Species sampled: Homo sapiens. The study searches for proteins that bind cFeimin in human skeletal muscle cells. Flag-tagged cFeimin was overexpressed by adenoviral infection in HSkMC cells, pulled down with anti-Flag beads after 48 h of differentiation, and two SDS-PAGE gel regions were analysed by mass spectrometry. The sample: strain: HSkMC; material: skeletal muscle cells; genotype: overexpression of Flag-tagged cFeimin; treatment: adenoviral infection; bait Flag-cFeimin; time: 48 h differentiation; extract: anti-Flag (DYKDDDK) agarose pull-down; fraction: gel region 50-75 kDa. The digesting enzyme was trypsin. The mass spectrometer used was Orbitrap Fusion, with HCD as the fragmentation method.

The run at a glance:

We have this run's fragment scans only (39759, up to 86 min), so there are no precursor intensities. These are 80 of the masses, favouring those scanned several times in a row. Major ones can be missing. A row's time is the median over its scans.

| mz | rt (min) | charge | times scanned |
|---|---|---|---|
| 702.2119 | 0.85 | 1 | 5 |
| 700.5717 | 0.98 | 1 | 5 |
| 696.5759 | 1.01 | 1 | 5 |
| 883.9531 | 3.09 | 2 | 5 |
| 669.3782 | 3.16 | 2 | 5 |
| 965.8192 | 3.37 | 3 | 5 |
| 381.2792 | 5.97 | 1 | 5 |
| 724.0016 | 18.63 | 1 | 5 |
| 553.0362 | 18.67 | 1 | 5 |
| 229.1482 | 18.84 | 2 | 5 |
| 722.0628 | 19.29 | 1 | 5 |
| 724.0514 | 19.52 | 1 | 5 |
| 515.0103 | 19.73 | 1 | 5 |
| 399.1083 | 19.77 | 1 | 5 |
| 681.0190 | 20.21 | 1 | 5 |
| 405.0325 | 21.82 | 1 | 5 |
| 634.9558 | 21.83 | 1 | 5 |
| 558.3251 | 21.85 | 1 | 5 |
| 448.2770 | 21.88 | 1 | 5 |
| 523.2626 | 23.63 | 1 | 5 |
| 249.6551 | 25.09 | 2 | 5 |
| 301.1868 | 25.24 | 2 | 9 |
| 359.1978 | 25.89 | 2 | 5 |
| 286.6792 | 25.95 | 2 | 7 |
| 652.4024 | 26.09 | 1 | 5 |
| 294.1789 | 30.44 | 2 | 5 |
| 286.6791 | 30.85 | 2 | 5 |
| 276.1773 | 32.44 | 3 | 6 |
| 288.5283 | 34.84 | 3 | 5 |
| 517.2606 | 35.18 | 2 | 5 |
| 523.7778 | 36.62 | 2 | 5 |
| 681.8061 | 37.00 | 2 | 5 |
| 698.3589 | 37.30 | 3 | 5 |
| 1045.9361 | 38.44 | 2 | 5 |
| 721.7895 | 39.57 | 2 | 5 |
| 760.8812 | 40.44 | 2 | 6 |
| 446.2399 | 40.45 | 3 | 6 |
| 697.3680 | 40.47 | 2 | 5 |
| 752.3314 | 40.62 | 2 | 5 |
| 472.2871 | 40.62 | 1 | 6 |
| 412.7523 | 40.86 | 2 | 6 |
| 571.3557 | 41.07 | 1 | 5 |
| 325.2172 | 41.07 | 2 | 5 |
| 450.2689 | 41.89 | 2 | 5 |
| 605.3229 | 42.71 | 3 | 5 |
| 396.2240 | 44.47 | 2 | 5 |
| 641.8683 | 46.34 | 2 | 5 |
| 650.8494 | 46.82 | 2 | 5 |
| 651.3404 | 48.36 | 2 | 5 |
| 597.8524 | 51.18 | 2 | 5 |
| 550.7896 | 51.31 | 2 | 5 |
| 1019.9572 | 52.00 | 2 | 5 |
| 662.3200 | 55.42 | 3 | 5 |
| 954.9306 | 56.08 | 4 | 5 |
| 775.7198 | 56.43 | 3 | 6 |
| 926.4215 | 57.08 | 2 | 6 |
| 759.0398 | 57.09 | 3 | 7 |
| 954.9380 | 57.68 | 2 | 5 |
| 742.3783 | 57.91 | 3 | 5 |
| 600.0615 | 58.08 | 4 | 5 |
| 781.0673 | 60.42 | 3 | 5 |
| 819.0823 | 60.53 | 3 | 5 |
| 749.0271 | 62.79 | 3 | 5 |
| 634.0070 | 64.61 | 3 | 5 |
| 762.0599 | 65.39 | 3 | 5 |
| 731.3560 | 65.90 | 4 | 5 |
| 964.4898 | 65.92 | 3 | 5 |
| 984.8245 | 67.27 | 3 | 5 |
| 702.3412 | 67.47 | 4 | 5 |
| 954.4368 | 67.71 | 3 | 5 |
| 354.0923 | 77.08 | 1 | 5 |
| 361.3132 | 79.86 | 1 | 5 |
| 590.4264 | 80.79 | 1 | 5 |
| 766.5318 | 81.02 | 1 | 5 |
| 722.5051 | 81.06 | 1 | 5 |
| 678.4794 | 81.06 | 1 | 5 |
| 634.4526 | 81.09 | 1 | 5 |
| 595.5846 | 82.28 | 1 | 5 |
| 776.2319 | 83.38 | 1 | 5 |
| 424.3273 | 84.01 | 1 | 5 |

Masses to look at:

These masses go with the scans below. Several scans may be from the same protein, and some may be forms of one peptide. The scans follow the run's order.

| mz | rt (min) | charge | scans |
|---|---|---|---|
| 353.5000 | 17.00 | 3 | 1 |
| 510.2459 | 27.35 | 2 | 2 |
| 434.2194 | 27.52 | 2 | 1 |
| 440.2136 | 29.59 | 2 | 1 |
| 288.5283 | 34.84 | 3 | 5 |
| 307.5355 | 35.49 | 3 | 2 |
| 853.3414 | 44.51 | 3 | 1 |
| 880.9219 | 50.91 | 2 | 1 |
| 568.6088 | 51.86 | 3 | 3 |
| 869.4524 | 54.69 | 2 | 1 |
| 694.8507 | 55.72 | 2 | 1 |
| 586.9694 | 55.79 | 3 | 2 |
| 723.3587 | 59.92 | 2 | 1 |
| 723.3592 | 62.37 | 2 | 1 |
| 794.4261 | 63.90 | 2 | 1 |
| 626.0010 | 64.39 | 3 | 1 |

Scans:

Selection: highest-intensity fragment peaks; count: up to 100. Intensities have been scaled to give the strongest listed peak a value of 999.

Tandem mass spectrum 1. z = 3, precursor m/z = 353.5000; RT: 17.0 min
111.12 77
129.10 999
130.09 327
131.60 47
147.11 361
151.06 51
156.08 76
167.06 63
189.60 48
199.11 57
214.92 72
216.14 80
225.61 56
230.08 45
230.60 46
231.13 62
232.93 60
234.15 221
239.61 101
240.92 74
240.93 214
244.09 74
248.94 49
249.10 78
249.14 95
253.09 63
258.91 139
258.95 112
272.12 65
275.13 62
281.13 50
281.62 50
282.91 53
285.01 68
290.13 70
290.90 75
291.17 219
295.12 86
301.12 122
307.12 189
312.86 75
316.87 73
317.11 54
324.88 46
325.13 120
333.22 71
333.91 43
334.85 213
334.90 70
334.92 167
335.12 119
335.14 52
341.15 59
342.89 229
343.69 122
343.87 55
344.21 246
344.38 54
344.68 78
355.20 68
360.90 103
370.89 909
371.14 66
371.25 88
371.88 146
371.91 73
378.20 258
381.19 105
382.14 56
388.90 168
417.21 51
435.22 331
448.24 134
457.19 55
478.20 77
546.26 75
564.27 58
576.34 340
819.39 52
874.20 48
Assignment: KHDNEGSGSK, probability 99%
Peaks accounted for: 129.10 = y1-H2O, 130.09 = y1-NH3, 147.11 = y1, 189.60 = y4²⁺, 216.14 = y2-H2O, 234.15 = y2, 239.61 = b4-NH3²⁺, 249.14 = b2-NH3, 291.17 = y3, 341.15 = b6²⁺, 378.20 = y4, 381.19 = b3, 417.21 = y5-H2O, 435.22 = y5, 457.19 = y9-NH3²⁺, 478.20 = b4-NH3, 546.26 = y6-H2O, 564.27 = y6

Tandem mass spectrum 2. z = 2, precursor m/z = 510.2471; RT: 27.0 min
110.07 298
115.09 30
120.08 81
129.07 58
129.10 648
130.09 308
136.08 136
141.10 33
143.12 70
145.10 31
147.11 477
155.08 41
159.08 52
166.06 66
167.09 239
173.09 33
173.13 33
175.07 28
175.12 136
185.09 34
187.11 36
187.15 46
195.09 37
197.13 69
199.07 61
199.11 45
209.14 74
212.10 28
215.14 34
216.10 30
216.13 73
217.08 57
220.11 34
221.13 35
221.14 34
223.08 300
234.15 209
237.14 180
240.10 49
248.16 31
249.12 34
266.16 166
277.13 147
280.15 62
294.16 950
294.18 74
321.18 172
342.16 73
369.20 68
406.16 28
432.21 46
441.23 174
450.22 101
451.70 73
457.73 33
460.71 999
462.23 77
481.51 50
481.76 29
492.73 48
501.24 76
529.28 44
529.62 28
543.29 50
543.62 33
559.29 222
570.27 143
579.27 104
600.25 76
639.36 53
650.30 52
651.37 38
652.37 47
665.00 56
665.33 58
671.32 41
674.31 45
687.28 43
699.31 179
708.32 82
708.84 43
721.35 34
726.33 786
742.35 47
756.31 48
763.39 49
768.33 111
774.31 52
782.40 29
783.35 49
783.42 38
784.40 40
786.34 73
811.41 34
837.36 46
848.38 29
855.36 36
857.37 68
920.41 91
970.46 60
Assignment: no reliable match

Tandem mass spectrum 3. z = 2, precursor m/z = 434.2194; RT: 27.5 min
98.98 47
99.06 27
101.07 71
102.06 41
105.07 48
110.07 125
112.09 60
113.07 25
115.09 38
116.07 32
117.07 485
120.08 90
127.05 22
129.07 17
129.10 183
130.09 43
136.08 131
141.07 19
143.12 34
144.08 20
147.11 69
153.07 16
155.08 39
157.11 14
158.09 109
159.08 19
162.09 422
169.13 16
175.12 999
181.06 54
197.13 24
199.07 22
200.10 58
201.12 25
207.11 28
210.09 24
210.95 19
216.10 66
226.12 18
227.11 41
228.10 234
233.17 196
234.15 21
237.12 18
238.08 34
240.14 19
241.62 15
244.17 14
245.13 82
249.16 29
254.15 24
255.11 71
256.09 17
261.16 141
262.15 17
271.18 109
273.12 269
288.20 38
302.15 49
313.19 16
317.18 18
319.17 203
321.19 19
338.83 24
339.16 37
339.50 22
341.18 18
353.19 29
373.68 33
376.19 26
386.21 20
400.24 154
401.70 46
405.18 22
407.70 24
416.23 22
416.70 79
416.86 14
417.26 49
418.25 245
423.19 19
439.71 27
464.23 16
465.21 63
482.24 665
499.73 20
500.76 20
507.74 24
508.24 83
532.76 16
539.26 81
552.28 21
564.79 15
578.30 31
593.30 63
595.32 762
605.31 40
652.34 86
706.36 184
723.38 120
Assignment: [+57.0215]-SQIYGSR, probability 90%
Peaks accounted for: 101.07 = imm(Q), 112.09 = imm(R-NH3), 117.07 = a1, 136.08 = imm(Y), 157.11 = y1-H2O, 158.09 = y1-NH3, 175.12 = y1, 241.62 = y4²⁺, 245.13 = a2, 255.11 = b2-H2O, 256.09 = b2-NH3, 262.15 = y2, 273.12 = b2, 302.15 = y3-NH3, 319.17 = y3, 353.19 = y6-H2O²⁺, 386.21 = b3, 464.23 = y4-H2O, 465.21 = y4-NH3, 482.24 = y4, 578.30 = y5-NH3, 595.32 = y5, 706.36 = y6-NH3, 723.38 = y6

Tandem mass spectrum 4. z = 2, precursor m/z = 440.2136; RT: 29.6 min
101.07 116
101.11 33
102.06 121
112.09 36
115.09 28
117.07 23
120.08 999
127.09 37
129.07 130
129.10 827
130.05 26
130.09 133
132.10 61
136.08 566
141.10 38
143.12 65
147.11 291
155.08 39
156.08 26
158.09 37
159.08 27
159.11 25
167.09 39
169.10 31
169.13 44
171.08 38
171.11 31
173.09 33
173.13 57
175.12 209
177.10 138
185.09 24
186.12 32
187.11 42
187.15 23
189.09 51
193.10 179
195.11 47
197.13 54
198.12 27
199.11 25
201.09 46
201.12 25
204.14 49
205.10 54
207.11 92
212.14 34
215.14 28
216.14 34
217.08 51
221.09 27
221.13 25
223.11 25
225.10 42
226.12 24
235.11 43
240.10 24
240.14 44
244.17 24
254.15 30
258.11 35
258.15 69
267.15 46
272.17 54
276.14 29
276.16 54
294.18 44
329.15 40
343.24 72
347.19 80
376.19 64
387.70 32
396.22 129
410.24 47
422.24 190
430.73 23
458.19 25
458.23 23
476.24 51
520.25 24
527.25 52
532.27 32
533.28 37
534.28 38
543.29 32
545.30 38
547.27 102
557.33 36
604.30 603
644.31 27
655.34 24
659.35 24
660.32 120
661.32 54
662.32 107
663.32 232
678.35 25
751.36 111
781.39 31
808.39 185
Assignment: AGFGAEAEK, probability 99%
Peaks accounted for: 101.07 = a2, 101.11 = imm(K), 102.06 = imm(E), 120.08 = imm(F), 129.07 = b2, 129.10 = y1-H2O, 130.09 = y1-NH3, 147.11 = y1, 240.10 = int(GAE-H2O), 258.11 = int(GAE), 258.15 = y2-H2O, 276.14 = b3, 276.16 = y2, 329.15 = int(GAEA), 347.19 = y3, 376.19 = y7²⁺, 458.23 = y4-H2O, 476.24 = y4, 547.27 = y5, 604.30 = y6, 751.36 = y7, 808.39 = y8

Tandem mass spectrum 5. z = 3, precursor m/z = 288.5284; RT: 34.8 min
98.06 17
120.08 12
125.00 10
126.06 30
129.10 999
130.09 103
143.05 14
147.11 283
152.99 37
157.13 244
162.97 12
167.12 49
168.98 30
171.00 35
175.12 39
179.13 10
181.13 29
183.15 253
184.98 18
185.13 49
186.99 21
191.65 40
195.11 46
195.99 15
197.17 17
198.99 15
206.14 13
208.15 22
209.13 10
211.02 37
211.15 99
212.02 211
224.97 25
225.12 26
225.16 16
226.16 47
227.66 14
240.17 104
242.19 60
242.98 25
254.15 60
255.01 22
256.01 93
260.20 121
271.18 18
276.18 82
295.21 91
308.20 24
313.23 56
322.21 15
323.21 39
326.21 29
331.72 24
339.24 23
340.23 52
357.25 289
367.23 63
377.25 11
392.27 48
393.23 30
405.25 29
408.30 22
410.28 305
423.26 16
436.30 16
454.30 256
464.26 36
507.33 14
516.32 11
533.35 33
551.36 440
Assignment: ALKPPPIK, probability 99%
Peaks accounted for: 129.10 = y1-H2O, 130.09 = y1-NH3, 147.11 = y1, 157.13 = a2, 167.12 = b2-H2O, 179.13 = y3²⁺, 183.15 = int(PI-CO), 185.13 = b2, 195.11 = int(PP), 211.15 = int(PI), 226.16 = int(KP), 227.66 = y4²⁺, 242.19 = y2-H2O, 260.20 = y2, 276.18 = y5²⁺, 295.21 = b3-H2O, 308.20 = int(PPI), 313.23 = b3, 323.21 = int(KPP), 331.72 = y6-NH3²⁺, 339.24 = y3-H2O, 340.23 = y6²⁺, 357.25 = y3, 392.27 = b4-H2O, 405.25 = int(PPPI), 410.28 = b4, 436.30 = y4-H2O, 454.30 = y4, 507.33 = b5, 551.36 = y5

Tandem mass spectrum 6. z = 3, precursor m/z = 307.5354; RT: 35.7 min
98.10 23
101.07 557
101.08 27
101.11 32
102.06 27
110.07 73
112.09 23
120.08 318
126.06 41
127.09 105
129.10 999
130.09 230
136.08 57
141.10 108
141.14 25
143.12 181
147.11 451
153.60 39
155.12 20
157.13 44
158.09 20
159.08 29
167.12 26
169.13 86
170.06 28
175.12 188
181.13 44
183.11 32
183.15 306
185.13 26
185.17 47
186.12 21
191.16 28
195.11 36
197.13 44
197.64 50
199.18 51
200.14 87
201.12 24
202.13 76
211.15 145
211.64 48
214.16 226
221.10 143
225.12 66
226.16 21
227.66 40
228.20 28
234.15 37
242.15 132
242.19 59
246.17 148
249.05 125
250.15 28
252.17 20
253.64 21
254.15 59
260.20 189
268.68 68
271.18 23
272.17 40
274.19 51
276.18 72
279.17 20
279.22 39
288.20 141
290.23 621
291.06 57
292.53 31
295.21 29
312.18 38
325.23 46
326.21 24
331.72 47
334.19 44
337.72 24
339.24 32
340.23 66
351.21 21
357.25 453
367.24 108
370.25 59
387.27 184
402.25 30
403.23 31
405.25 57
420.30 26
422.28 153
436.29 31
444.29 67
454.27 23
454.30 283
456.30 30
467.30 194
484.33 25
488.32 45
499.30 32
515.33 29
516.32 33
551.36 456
Relative to scan 5, the neutral mass is about 57.02 Da heavier. Recurring here: scan 5's y1, y2, y3, y4, y4²⁺, y5, y5²⁺ and y6²⁺. Shifted by that mass: that scan's b2 to 242.15, b3 to 370.25, b4 to 467.30.
Assignment: [+57.0215]-ALKPPPIK, probability 70%
Peaks accounted for: 101.07 = a1, 101.11 = imm(K), 129.10 = y1-H2O, 130.09 = y1-NH3, 147.11 = y1, 214.16 = a2, 227.66 = y4²⁺, 234.15 = b4²⁺, 242.15 = b2, 242.19 = y2-H2O, 260.20 = y2, 276.18 = y5²⁺, 331.72 = y6-NH3²⁺, 339.24 = y3-H2O, 340.23 = y6²⁺, 357.25 = y3, 370.25 = b3, 405.25 = int(PPPI), 436.29 = y4-H2O, 454.30 = y4, 467.30 = b4, 551.36 = y5

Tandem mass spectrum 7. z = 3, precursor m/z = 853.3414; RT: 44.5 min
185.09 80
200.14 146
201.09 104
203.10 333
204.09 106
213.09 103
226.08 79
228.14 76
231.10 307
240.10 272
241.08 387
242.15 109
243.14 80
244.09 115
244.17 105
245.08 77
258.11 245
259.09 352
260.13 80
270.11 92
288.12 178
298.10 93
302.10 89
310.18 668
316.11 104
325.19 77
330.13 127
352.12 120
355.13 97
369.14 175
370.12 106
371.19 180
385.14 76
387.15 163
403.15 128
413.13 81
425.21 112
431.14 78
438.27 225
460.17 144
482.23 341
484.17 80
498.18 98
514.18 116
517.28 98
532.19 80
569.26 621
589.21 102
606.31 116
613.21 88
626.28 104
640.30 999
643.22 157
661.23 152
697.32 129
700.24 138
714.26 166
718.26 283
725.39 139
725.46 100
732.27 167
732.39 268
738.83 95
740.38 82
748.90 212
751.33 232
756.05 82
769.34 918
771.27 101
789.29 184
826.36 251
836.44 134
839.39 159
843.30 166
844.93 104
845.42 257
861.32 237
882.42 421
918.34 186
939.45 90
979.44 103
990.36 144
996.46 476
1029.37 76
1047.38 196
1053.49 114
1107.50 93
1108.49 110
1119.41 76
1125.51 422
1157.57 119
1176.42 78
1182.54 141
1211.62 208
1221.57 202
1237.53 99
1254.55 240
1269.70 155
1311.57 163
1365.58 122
Assignment: TEGDEEAEE[+57.0215]EQEENLEASGDYK, probability 50%; TEGDEEAE[+57.0215]EEQEENLEASGDYK, probability 10%; TEGDEEAEEE[+57.0215]QEENLEASGDYK, probability 5%
Fragments explained for the leading candidate: 200.14 = int(NL-CO), 201.09 = int(EA), 203.10 = a2, 213.09 = b2-H2O, 226.08 = int(EN-H2O), 228.14 = int(NL), 231.10 = b2, 240.10 = int(EQ-H2O), 241.08 = int(EE-H2O), 243.14 = int(LE), 244.09 = int(EN), 245.08 = int(DE), 258.11 = int(EQ), 259.09 = int(EE), 260.13 = a3, 270.11 = b3-H2O, 288.12 = b3, 298.10 = int(EE[+57.0215]-H2O), 302.10 = int(EGD), 310.18 = y2, 316.11 = int(EE[+57.0215]), 330.13 = int(EEA), 369.14 = int(AEE[+57.0215]-H2O), 385.14 = b4-H2O, 387.15 = int(AEE[+57.0215]), 403.15 = b4, 425.21 = y3, 431.14 = int(EGDE), 482.23 = y4, 514.18 = b5-H2O, 532.19 = b5, 569.26 = y5, 640.30 = y6, 643.22 = b6-H2O, 661.23 = b6, 714.26 = b7-H2O, 732.27 = b7, 751.33 = y7-H2O, 769.34 = y7, 843.30 = b8-H2O, 861.32 = b8, 882.42 = y8, 979.44 = y9-NH3, 996.46 = y9, 1029.37 = b9-H2O, 1047.38 = b9, 1107.50 = y10-H2O, 1108.49 = y10-NH3, 1125.51 = y10, 1176.42 = b10, 1237.53 = y11-NH3, 1254.55 = y11, 1365.58 = y12-NH3

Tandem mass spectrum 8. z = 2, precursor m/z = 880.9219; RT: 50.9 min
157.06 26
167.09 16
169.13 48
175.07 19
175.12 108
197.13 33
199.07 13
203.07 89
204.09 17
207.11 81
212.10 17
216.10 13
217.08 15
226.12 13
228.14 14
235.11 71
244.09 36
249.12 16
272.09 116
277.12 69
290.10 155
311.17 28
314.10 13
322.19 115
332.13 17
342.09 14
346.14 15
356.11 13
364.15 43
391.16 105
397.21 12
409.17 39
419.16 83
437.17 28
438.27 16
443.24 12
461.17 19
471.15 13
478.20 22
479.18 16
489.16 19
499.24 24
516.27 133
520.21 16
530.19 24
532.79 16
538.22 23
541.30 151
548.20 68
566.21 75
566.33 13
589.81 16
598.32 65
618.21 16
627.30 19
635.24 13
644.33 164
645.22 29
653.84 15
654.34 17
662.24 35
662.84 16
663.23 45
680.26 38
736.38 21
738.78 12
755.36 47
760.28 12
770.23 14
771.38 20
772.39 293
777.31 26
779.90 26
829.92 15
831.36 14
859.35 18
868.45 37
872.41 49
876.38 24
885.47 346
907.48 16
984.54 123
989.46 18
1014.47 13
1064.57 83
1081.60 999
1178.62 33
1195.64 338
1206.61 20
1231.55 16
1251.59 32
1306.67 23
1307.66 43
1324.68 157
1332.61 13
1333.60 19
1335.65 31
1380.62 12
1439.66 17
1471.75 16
Assignment: SDSFENPVLQQH[+57.0215]FR, probability 90%
Peaks accounted for: 169.13 = int(PV-CO), 175.07 = a2, 175.12 = y1, 197.13 = int(PV), 203.07 = b2, 207.11 = int(SF-CO), 212.10 = int(NP), 216.10 = int(EN-CO), 235.11 = int(SF), 244.09 = int(EN), 249.12 = int(FE-CO), 272.09 = b3-H2O, 277.12 = int(FE), 290.10 = b3, 311.17 = int(NPV), 322.19 = y2, 346.14 = int(SFE-H2O), 364.15 = int(SFE), 391.16 = int(FEN), 409.17 = a4, 419.16 = b4-H2O, 437.17 = b4, 438.27 = int(PVLQ), 478.20 = int(SFEN), 479.18 = int(DSFE), 499.24 = y3-NH3, 516.27 = y3, 532.79 = y8-NH3²⁺, 538.22 = a5, 541.30 = y8²⁺, 548.20 = b5-H2O, 566.21 = b5, 566.33 = int(PVLQQ), 589.81 = y9-NH3²⁺, 598.32 = y9²⁺, 627.30 = y4-NH3, 644.33 = y4, 653.84 = y10-H2O²⁺, 654.34 = y10-NH3²⁺, 662.24 = b6-H2O, 662.84 = y10²⁺, 663.23 = b6-NH3, 680.26 = b6, 736.38 = y11²⁺, 755.36 = y5-NH3, 760.28 = b7-NH3, 771.38 = y12-NH3²⁺, 772.39 = y5, 777.31 = b7, 779.90 = y12²⁺, 859.35 = b8-NH3, 868.45 = y6-NH3, 872.41 = precursor-NH3²⁺, 876.38 = b8, 885.47 = y6, 984.54 = y7, 989.46 = b9, 1064.57 = y8-NH3, 1081.60 = y8, 1178.62 = y9-NH3, 1195.64 = y9, 1306.67 = y10-H2O, 1307.66 = y10-NH3, 1324.68 = y10, 1439.66 = b12, 1471.75 = y11

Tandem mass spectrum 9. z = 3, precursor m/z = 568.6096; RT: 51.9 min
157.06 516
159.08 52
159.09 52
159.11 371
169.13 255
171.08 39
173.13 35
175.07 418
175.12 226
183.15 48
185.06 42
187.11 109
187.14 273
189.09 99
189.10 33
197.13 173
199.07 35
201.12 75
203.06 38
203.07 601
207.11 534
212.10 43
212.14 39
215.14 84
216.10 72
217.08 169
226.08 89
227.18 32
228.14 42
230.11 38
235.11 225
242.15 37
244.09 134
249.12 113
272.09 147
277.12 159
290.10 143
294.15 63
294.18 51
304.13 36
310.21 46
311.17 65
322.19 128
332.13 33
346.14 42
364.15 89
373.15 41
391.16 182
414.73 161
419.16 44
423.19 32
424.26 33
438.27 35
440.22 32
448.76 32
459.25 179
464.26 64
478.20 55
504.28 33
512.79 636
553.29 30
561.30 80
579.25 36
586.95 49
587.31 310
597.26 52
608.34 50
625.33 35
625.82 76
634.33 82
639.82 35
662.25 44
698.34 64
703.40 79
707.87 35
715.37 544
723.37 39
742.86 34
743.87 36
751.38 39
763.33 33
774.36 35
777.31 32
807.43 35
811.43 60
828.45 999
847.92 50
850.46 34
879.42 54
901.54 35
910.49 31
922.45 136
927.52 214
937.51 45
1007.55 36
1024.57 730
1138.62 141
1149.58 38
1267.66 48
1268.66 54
Against scan 8, this peptide measures about 57.02 Da lighter. Recurring here: scan 8's b2, b3, b7, y1 and y2. Shifted by that mass: that scan's y3 to 459.25, y4 to 587.31, y5 to 715.37, y6 to 828.45, y7 to 927.52.
Assignment: SDSFENPVLQQHFR, probability 99%
Peaks accounted for: 169.13 = int(PV-CO), 175.07 = a2, 175.12 = y1, 185.06 = b2-H2O, 197.13 = int(PV), 203.07 = b2, 207.11 = int(SF-CO), 212.10 = int(NP), 216.10 = int(EN-CO), 226.08 = int(EN-H2O), 235.11 = int(SF), 242.15 = int(LQ), 244.09 = int(EN), 249.12 = int(FE-CO), 272.09 = b3-H2O, 277.12 = int(FE), 290.10 = b3, 310.21 = int(PVL), 311.17 = int(NPV), 322.19 = y2, 346.14 = int(SFE-H2O), 364.15 = int(SFE), 373.15 = int(FEN-H2O), 391.16 = int(FEN), 414.73 = y6²⁺, 419.16 = b4-H2O, 424.26 = int(NPVL), 438.27 = int(PVLQ), 440.22 = int(ENPV), 459.25 = y3, 464.26 = y7²⁺, 478.20 = int(SFEN), 504.28 = y8-NH3²⁺, 512.79 = y8²⁺, 561.30 = y9-NH3²⁺, 587.31 = y4, 625.33 = y10-H2O²⁺, 625.82 = y10-NH3²⁺, 634.33 = y10²⁺, 662.25 = b6-H2O, 698.34 = y5-NH3, 707.87 = y11²⁺, 715.37 = y5, 751.38 = y12²⁺, 777.31 = b7, 811.43 = y6-NH3, 828.45 = y6, 910.49 = y7-NH3, 927.52 = y7, 1007.55 = y8-NH3, 1024.57 = y8, 1138.62 = y9, 1267.66 = y10, 1268.66 = y10 M+1

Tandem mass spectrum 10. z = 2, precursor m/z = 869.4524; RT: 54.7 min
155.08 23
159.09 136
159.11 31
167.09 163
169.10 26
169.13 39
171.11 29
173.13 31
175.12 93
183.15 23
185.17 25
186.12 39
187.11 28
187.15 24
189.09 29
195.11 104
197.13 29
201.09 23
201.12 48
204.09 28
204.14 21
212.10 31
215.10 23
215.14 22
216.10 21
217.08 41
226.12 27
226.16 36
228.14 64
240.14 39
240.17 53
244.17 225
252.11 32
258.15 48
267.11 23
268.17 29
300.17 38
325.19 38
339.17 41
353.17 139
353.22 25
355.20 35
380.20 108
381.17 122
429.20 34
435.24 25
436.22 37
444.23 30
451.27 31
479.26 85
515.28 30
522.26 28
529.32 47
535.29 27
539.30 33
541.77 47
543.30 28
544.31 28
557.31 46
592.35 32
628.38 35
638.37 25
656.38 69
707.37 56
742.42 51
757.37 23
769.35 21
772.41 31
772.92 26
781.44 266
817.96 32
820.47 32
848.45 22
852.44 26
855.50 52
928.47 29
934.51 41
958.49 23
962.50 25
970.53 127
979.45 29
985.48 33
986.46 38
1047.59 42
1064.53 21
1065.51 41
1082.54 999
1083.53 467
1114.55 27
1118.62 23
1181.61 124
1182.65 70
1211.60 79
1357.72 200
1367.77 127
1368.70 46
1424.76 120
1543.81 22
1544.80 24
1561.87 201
Assignment: LGSLWVPGGQGGSGNPVR, probability 90%
Peaks accounted for: 159.09 = imm(W), 171.11 = b2, 175.12 = y1, 212.10 = int(PGG), 240.14 = b3-H2O, 258.15 = b3, 353.22 = b4-H2O, 436.22 = y9²⁺, 444.23 = int(GSLW), 529.32 = a5, 539.30 = b5-H2O, 541.77 = y12²⁺, 557.31 = b5, 628.38 = a6, 638.37 = b6-H2O, 656.38 = b6, 928.47 = y10, 985.48 = y11, 1064.53 = y12-H2O, 1065.51 = y12-NH3, 1082.54 = y12, 1181.61 = y13

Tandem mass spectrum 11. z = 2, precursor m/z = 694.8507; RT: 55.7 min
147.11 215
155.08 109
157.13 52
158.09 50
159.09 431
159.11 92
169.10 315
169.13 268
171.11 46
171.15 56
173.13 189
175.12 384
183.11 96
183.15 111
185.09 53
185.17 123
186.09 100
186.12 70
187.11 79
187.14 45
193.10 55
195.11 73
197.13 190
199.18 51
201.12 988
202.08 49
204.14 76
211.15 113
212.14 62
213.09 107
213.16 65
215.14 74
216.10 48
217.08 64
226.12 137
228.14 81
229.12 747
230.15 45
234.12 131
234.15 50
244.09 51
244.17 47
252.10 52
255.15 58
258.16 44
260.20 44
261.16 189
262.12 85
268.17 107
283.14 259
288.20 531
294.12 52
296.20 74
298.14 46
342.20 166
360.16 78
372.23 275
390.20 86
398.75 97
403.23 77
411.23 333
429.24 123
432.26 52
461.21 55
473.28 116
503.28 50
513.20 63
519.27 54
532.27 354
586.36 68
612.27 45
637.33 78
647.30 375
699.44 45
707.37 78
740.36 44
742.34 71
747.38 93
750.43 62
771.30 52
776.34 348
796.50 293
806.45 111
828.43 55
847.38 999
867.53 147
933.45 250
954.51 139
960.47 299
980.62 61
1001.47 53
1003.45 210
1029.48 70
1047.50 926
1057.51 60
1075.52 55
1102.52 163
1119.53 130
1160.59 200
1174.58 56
Assignment: DIISIAEDEDLR, probability 99%
Peaks accounted for: 158.09 = y1-NH3, 175.12 = y1, 201.12 = a2, 229.12 = b2, 288.20 = y2, 342.20 = b3, 403.23 = y3, 411.23 = b4-H2O, 429.24 = b4, 532.27 = y4, 637.33 = y11²⁺, 647.30 = y5, 776.34 = y6, 847.38 = y7, 960.47 = y8, 1029.48 = y9-H2O, 1047.50 = y9, 1160.59 = y10

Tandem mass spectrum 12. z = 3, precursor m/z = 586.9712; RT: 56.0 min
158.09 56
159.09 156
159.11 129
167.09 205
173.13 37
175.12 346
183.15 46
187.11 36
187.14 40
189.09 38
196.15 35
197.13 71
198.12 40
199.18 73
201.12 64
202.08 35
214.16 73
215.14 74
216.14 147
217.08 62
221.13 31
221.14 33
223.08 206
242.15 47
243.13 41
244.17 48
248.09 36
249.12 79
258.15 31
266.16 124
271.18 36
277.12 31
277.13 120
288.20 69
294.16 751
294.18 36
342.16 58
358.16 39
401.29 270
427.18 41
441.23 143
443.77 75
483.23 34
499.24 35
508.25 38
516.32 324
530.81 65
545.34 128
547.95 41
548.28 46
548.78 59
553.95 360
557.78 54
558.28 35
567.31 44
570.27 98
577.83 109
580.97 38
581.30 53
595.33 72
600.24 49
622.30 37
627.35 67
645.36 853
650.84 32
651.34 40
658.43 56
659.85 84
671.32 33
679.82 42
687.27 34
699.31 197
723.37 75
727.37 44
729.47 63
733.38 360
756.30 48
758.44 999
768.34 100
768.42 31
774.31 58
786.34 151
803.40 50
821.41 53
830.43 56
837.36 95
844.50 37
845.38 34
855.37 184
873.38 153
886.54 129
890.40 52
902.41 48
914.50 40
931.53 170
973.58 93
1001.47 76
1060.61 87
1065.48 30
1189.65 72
Assignment: VH[+57.0215]FEESSKLEDLLR, probability 75%; [+57.0215]-VHFEESSKLEDLLR, probability 15%
Fragments explained for the leading candidate: 158.09 = y1-NH3, 175.12 = y1, 189.09 = int(ES-CO), 198.12 = int(SK-H2O), 215.14 = int(LE-CO), 216.14 = int(SK), 217.08 = int(ES), 243.13 = int(LE), 266.16 = a2, 271.18 = y2-NH3, 288.20 = y2, 294.16 = b2, 342.16 = int(H[+57.0215]F), 358.16 = int(LED), 401.29 = y3, 441.23 = b3, 443.77 = y7²⁺, 516.32 = y4, 530.81 = y9²⁺, 548.78 = b9-H2O²⁺, 553.95 = y13³⁺, 557.78 = b9²⁺, 570.27 = b4, 580.97 = precursor-H2O³⁺, 581.30 = precursor-NH3³⁺, 595.33 = y10²⁺, 600.24 = int(H[+57.0215]FEE), 622.30 = b10²⁺, 627.35 = y5-H2O, 645.36 = y5, 650.84 = y11-H2O²⁺, 651.34 = y11-NH3²⁺, 659.85 = y11²⁺, 671.32 = a5, 679.82 = b11²⁺, 699.31 = b5, 733.38 = y12²⁺, 758.44 = y6, 768.34 = b6-H2O, 786.34 = b6, 830.43 = y13²⁺, 845.38 = a7, 855.37 = b7-H2O, 873.38 = b7, 886.54 = y7, 973.58 = y8, 1001.47 = b8, 1060.61 = y9, 1189.65 = y10

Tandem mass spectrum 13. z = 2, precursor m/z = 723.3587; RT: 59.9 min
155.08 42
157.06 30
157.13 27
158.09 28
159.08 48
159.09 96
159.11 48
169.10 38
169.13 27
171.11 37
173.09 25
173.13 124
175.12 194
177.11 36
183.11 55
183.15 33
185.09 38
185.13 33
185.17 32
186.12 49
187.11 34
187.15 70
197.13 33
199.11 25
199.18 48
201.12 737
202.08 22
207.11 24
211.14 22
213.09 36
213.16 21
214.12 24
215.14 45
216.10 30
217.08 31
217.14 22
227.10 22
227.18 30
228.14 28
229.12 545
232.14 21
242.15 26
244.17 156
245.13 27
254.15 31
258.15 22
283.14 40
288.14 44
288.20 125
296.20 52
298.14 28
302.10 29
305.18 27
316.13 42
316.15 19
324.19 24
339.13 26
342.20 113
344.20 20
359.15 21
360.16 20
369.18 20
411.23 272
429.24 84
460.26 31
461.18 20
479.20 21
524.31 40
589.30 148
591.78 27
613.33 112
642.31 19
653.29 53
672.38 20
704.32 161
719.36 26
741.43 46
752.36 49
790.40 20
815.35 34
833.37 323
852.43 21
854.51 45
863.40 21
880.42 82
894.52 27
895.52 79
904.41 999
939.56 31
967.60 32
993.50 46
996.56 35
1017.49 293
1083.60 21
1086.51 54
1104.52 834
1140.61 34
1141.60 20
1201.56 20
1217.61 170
Compared with scan 11, this peptide measures about 57.02 Da heavier. Recurring here: scan 11's b2, b3, b4, y1 and y2. Moved by the same mass: that scan's y3 to 460.26, y4 to 589.30, y5 to 704.32, y6 to 833.37, y7 to 904.41.
Assignment: DIISIAEDED[+57.0215]LR, probability 65%; DIISIAEDE[+57.0215]DLR, probability 10%
Fragments explained for the leading candidate: 157.13 = int(IA-CO), 158.09 = y1-NH3, 175.12 = y1, 185.13 = int(IA), 199.18 = int(II-CO), 201.12 = a2, 227.18 = int(II), 229.12 = b2, 288.20 = y2, 302.10 = int(ED[+57.0215]), 324.19 = b3-H2O, 342.20 = b3, 411.23 = b4-H2O, 429.24 = b4, 460.26 = y3, 524.31 = b5-H2O, 589.30 = y4, 704.32 = y5, 815.35 = y6-H2O, 833.37 = y6, 904.41 = y7, 1017.49 = y8, 1086.51 = y9-H2O, 1104.52 = y9, 1217.61 = y10

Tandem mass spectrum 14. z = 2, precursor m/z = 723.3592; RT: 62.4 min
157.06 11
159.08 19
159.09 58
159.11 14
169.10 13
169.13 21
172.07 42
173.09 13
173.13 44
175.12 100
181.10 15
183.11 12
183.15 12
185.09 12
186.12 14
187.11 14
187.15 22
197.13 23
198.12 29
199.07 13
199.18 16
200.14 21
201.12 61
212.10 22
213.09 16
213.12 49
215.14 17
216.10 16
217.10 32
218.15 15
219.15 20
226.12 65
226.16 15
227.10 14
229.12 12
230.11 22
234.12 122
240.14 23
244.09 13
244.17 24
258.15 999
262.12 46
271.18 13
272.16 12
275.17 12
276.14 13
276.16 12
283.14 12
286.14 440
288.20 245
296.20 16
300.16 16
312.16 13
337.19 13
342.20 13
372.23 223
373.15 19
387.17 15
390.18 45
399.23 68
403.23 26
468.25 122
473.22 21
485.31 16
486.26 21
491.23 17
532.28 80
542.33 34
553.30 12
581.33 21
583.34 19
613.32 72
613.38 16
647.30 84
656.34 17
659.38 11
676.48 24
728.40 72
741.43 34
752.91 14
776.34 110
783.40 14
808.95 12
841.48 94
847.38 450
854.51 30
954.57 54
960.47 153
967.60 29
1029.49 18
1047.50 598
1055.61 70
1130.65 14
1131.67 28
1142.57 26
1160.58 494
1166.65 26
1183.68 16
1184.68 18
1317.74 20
Assignment: [+57.0215]-DIISIAEDEDLR, probability 35%; D[+57.0215]IISIAEDEDLR, probability 30%
Fragments explained for the leading candidate: 173.13 = int(IS-CO), 175.12 = y1, 183.11 = int(IS-H2O), 201.12 = int(IS), 229.12 = int(DL), 258.15 = a2, 271.18 = y2-NH3, 272.16 = int(SIA), 286.14 = b2, 288.20 = y2, 399.23 = b3, 403.23 = y3, 468.25 = b4-H2O, 486.26 = b4, 532.28 = y4, 581.33 = b5-H2O, 647.30 = y5, 776.34 = y6, 847.38 = y7, 960.47 = y8, 1029.49 = y9-H2O, 1047.50 = y9, 1142.57 = y10-H2O, 1160.58 = y10

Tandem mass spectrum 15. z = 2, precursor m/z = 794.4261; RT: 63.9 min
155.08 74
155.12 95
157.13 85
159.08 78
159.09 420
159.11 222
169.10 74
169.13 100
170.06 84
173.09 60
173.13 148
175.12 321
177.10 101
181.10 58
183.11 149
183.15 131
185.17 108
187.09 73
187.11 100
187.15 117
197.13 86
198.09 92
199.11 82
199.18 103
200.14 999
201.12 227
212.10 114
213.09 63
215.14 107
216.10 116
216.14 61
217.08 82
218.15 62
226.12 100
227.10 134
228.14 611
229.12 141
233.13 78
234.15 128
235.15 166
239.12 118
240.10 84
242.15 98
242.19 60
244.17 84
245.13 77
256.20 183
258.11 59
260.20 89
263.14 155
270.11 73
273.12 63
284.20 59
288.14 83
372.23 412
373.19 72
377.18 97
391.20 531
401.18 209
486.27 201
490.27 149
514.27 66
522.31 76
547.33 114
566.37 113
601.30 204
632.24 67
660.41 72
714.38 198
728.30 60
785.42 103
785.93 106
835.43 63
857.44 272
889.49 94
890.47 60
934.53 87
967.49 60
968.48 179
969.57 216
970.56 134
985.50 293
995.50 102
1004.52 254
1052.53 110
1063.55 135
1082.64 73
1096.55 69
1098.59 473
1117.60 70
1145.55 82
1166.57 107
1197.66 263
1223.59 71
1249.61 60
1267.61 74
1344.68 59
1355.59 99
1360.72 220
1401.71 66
Assignment: NIYVLQE[+14.0157]LDNPGAK, probability 90%
Peaks accounted for: 200.14 = a2, 201.12 = y2-NH3, 218.15 = y2, 226.12 = int(PGA), 228.14 = b2, 372.23 = y4, 373.19 = b3-H2O, 391.20 = b3, 486.27 = y5, 490.27 = b4, 601.30 = y6, 714.38 = y7, 785.42 = precursor-H2O²⁺, 857.44 = y8, 967.49 = y9-H2O, 968.48 = y9-NH3, 985.50 = y9, 1098.59 = y10, 1197.66 = y11, 1360.72 = y12

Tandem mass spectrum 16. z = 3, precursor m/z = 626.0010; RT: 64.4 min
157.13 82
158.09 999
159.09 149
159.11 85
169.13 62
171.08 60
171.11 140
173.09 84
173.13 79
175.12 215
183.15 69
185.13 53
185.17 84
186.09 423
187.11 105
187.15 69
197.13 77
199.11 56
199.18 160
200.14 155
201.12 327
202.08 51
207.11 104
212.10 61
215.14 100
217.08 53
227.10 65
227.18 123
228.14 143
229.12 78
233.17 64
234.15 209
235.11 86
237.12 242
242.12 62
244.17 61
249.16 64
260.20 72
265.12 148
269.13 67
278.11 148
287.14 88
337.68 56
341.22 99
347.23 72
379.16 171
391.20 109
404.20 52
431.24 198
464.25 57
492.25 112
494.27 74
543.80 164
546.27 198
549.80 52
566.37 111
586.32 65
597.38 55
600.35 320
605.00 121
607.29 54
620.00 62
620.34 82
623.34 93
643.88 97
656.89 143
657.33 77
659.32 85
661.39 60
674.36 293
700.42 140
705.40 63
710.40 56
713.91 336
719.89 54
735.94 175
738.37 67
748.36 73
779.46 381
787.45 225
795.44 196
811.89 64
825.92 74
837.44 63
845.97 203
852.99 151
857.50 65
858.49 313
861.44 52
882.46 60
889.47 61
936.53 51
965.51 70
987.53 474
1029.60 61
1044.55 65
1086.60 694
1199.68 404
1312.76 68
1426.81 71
Assignment: NLIIPPSYLTSINQM[+15.9949]R, probability 40%
Peaks accounted for: 158.09 = y1-NH3, 175.12 = y1, 200.14 = a2, 228.14 = b2, 341.22 = b3, 620.00 = precursor-H2O³⁺, 620.34 = precursor-NH3³⁺, 1199.68 = b11, 1312.76 = b12, 1426.81 = b13

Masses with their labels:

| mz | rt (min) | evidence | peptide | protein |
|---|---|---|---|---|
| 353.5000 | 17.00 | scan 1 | KHDNEGSGSK | XRCC6 |
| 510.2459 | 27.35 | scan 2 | unknown | - |
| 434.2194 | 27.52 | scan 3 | [+57.0215]-SQIYGSR | XRCC6 |
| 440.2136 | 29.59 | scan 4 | AGFGAEAEK | TAOK2 (or a close relative) |
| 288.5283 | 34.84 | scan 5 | ALKPPPIK | XRCC6 |
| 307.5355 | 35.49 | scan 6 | [+57.0215]-ALKPPPIK (uncertain) | XRCC6, if the peptide is right |
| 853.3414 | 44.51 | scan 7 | TEGDEEAEE[+57.0215]EQEENLEASGDYK (uncertain) | XRCC6, if the peptide is right |
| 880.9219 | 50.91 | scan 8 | SDSFENPVLQQH[+57.0215]FR | XRCC6 |
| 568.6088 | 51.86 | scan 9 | SDSFENPVLQQHFR | XRCC6 |
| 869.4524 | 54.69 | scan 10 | LGSLWVPGGQGGSGNPVR | TAP1 |
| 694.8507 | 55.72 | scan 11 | DIISIAEDEDLR | XRCC6 |
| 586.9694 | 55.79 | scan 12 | VH[+57.0215]FEESSKLEDLLR (site uncertain) | XRCC6 |
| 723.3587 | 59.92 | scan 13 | DIISIAEDED[+57.0215]LR (uncertain) | XRCC6, if the peptide is right |
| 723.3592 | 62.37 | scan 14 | [+57.0215]-DIISIAEDEDLR (only a guess) | XRCC6, if the peptide is right |
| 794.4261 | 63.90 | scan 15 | NIYVLQE[+14.0157]LDNPGAK | XRCC6 |
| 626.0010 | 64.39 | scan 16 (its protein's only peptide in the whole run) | NLIIPPSYLTSINQM[+15.9949]R (only a guess) | DGKE, if the peptide is right (rests on one peptide) |

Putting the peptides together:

- Scans 1, 3, 5, 8, 9, 11, 12 and 15: 7 peptides of X-ray repair cross-complementing protein 6 (XRCC6, P12956). These scans cover residues 101-114, 219-244, 280-287, 319-325, 475-488 and 544-553 of its 609 residues. Scans 6, 7, 13 and 14 may belong here too.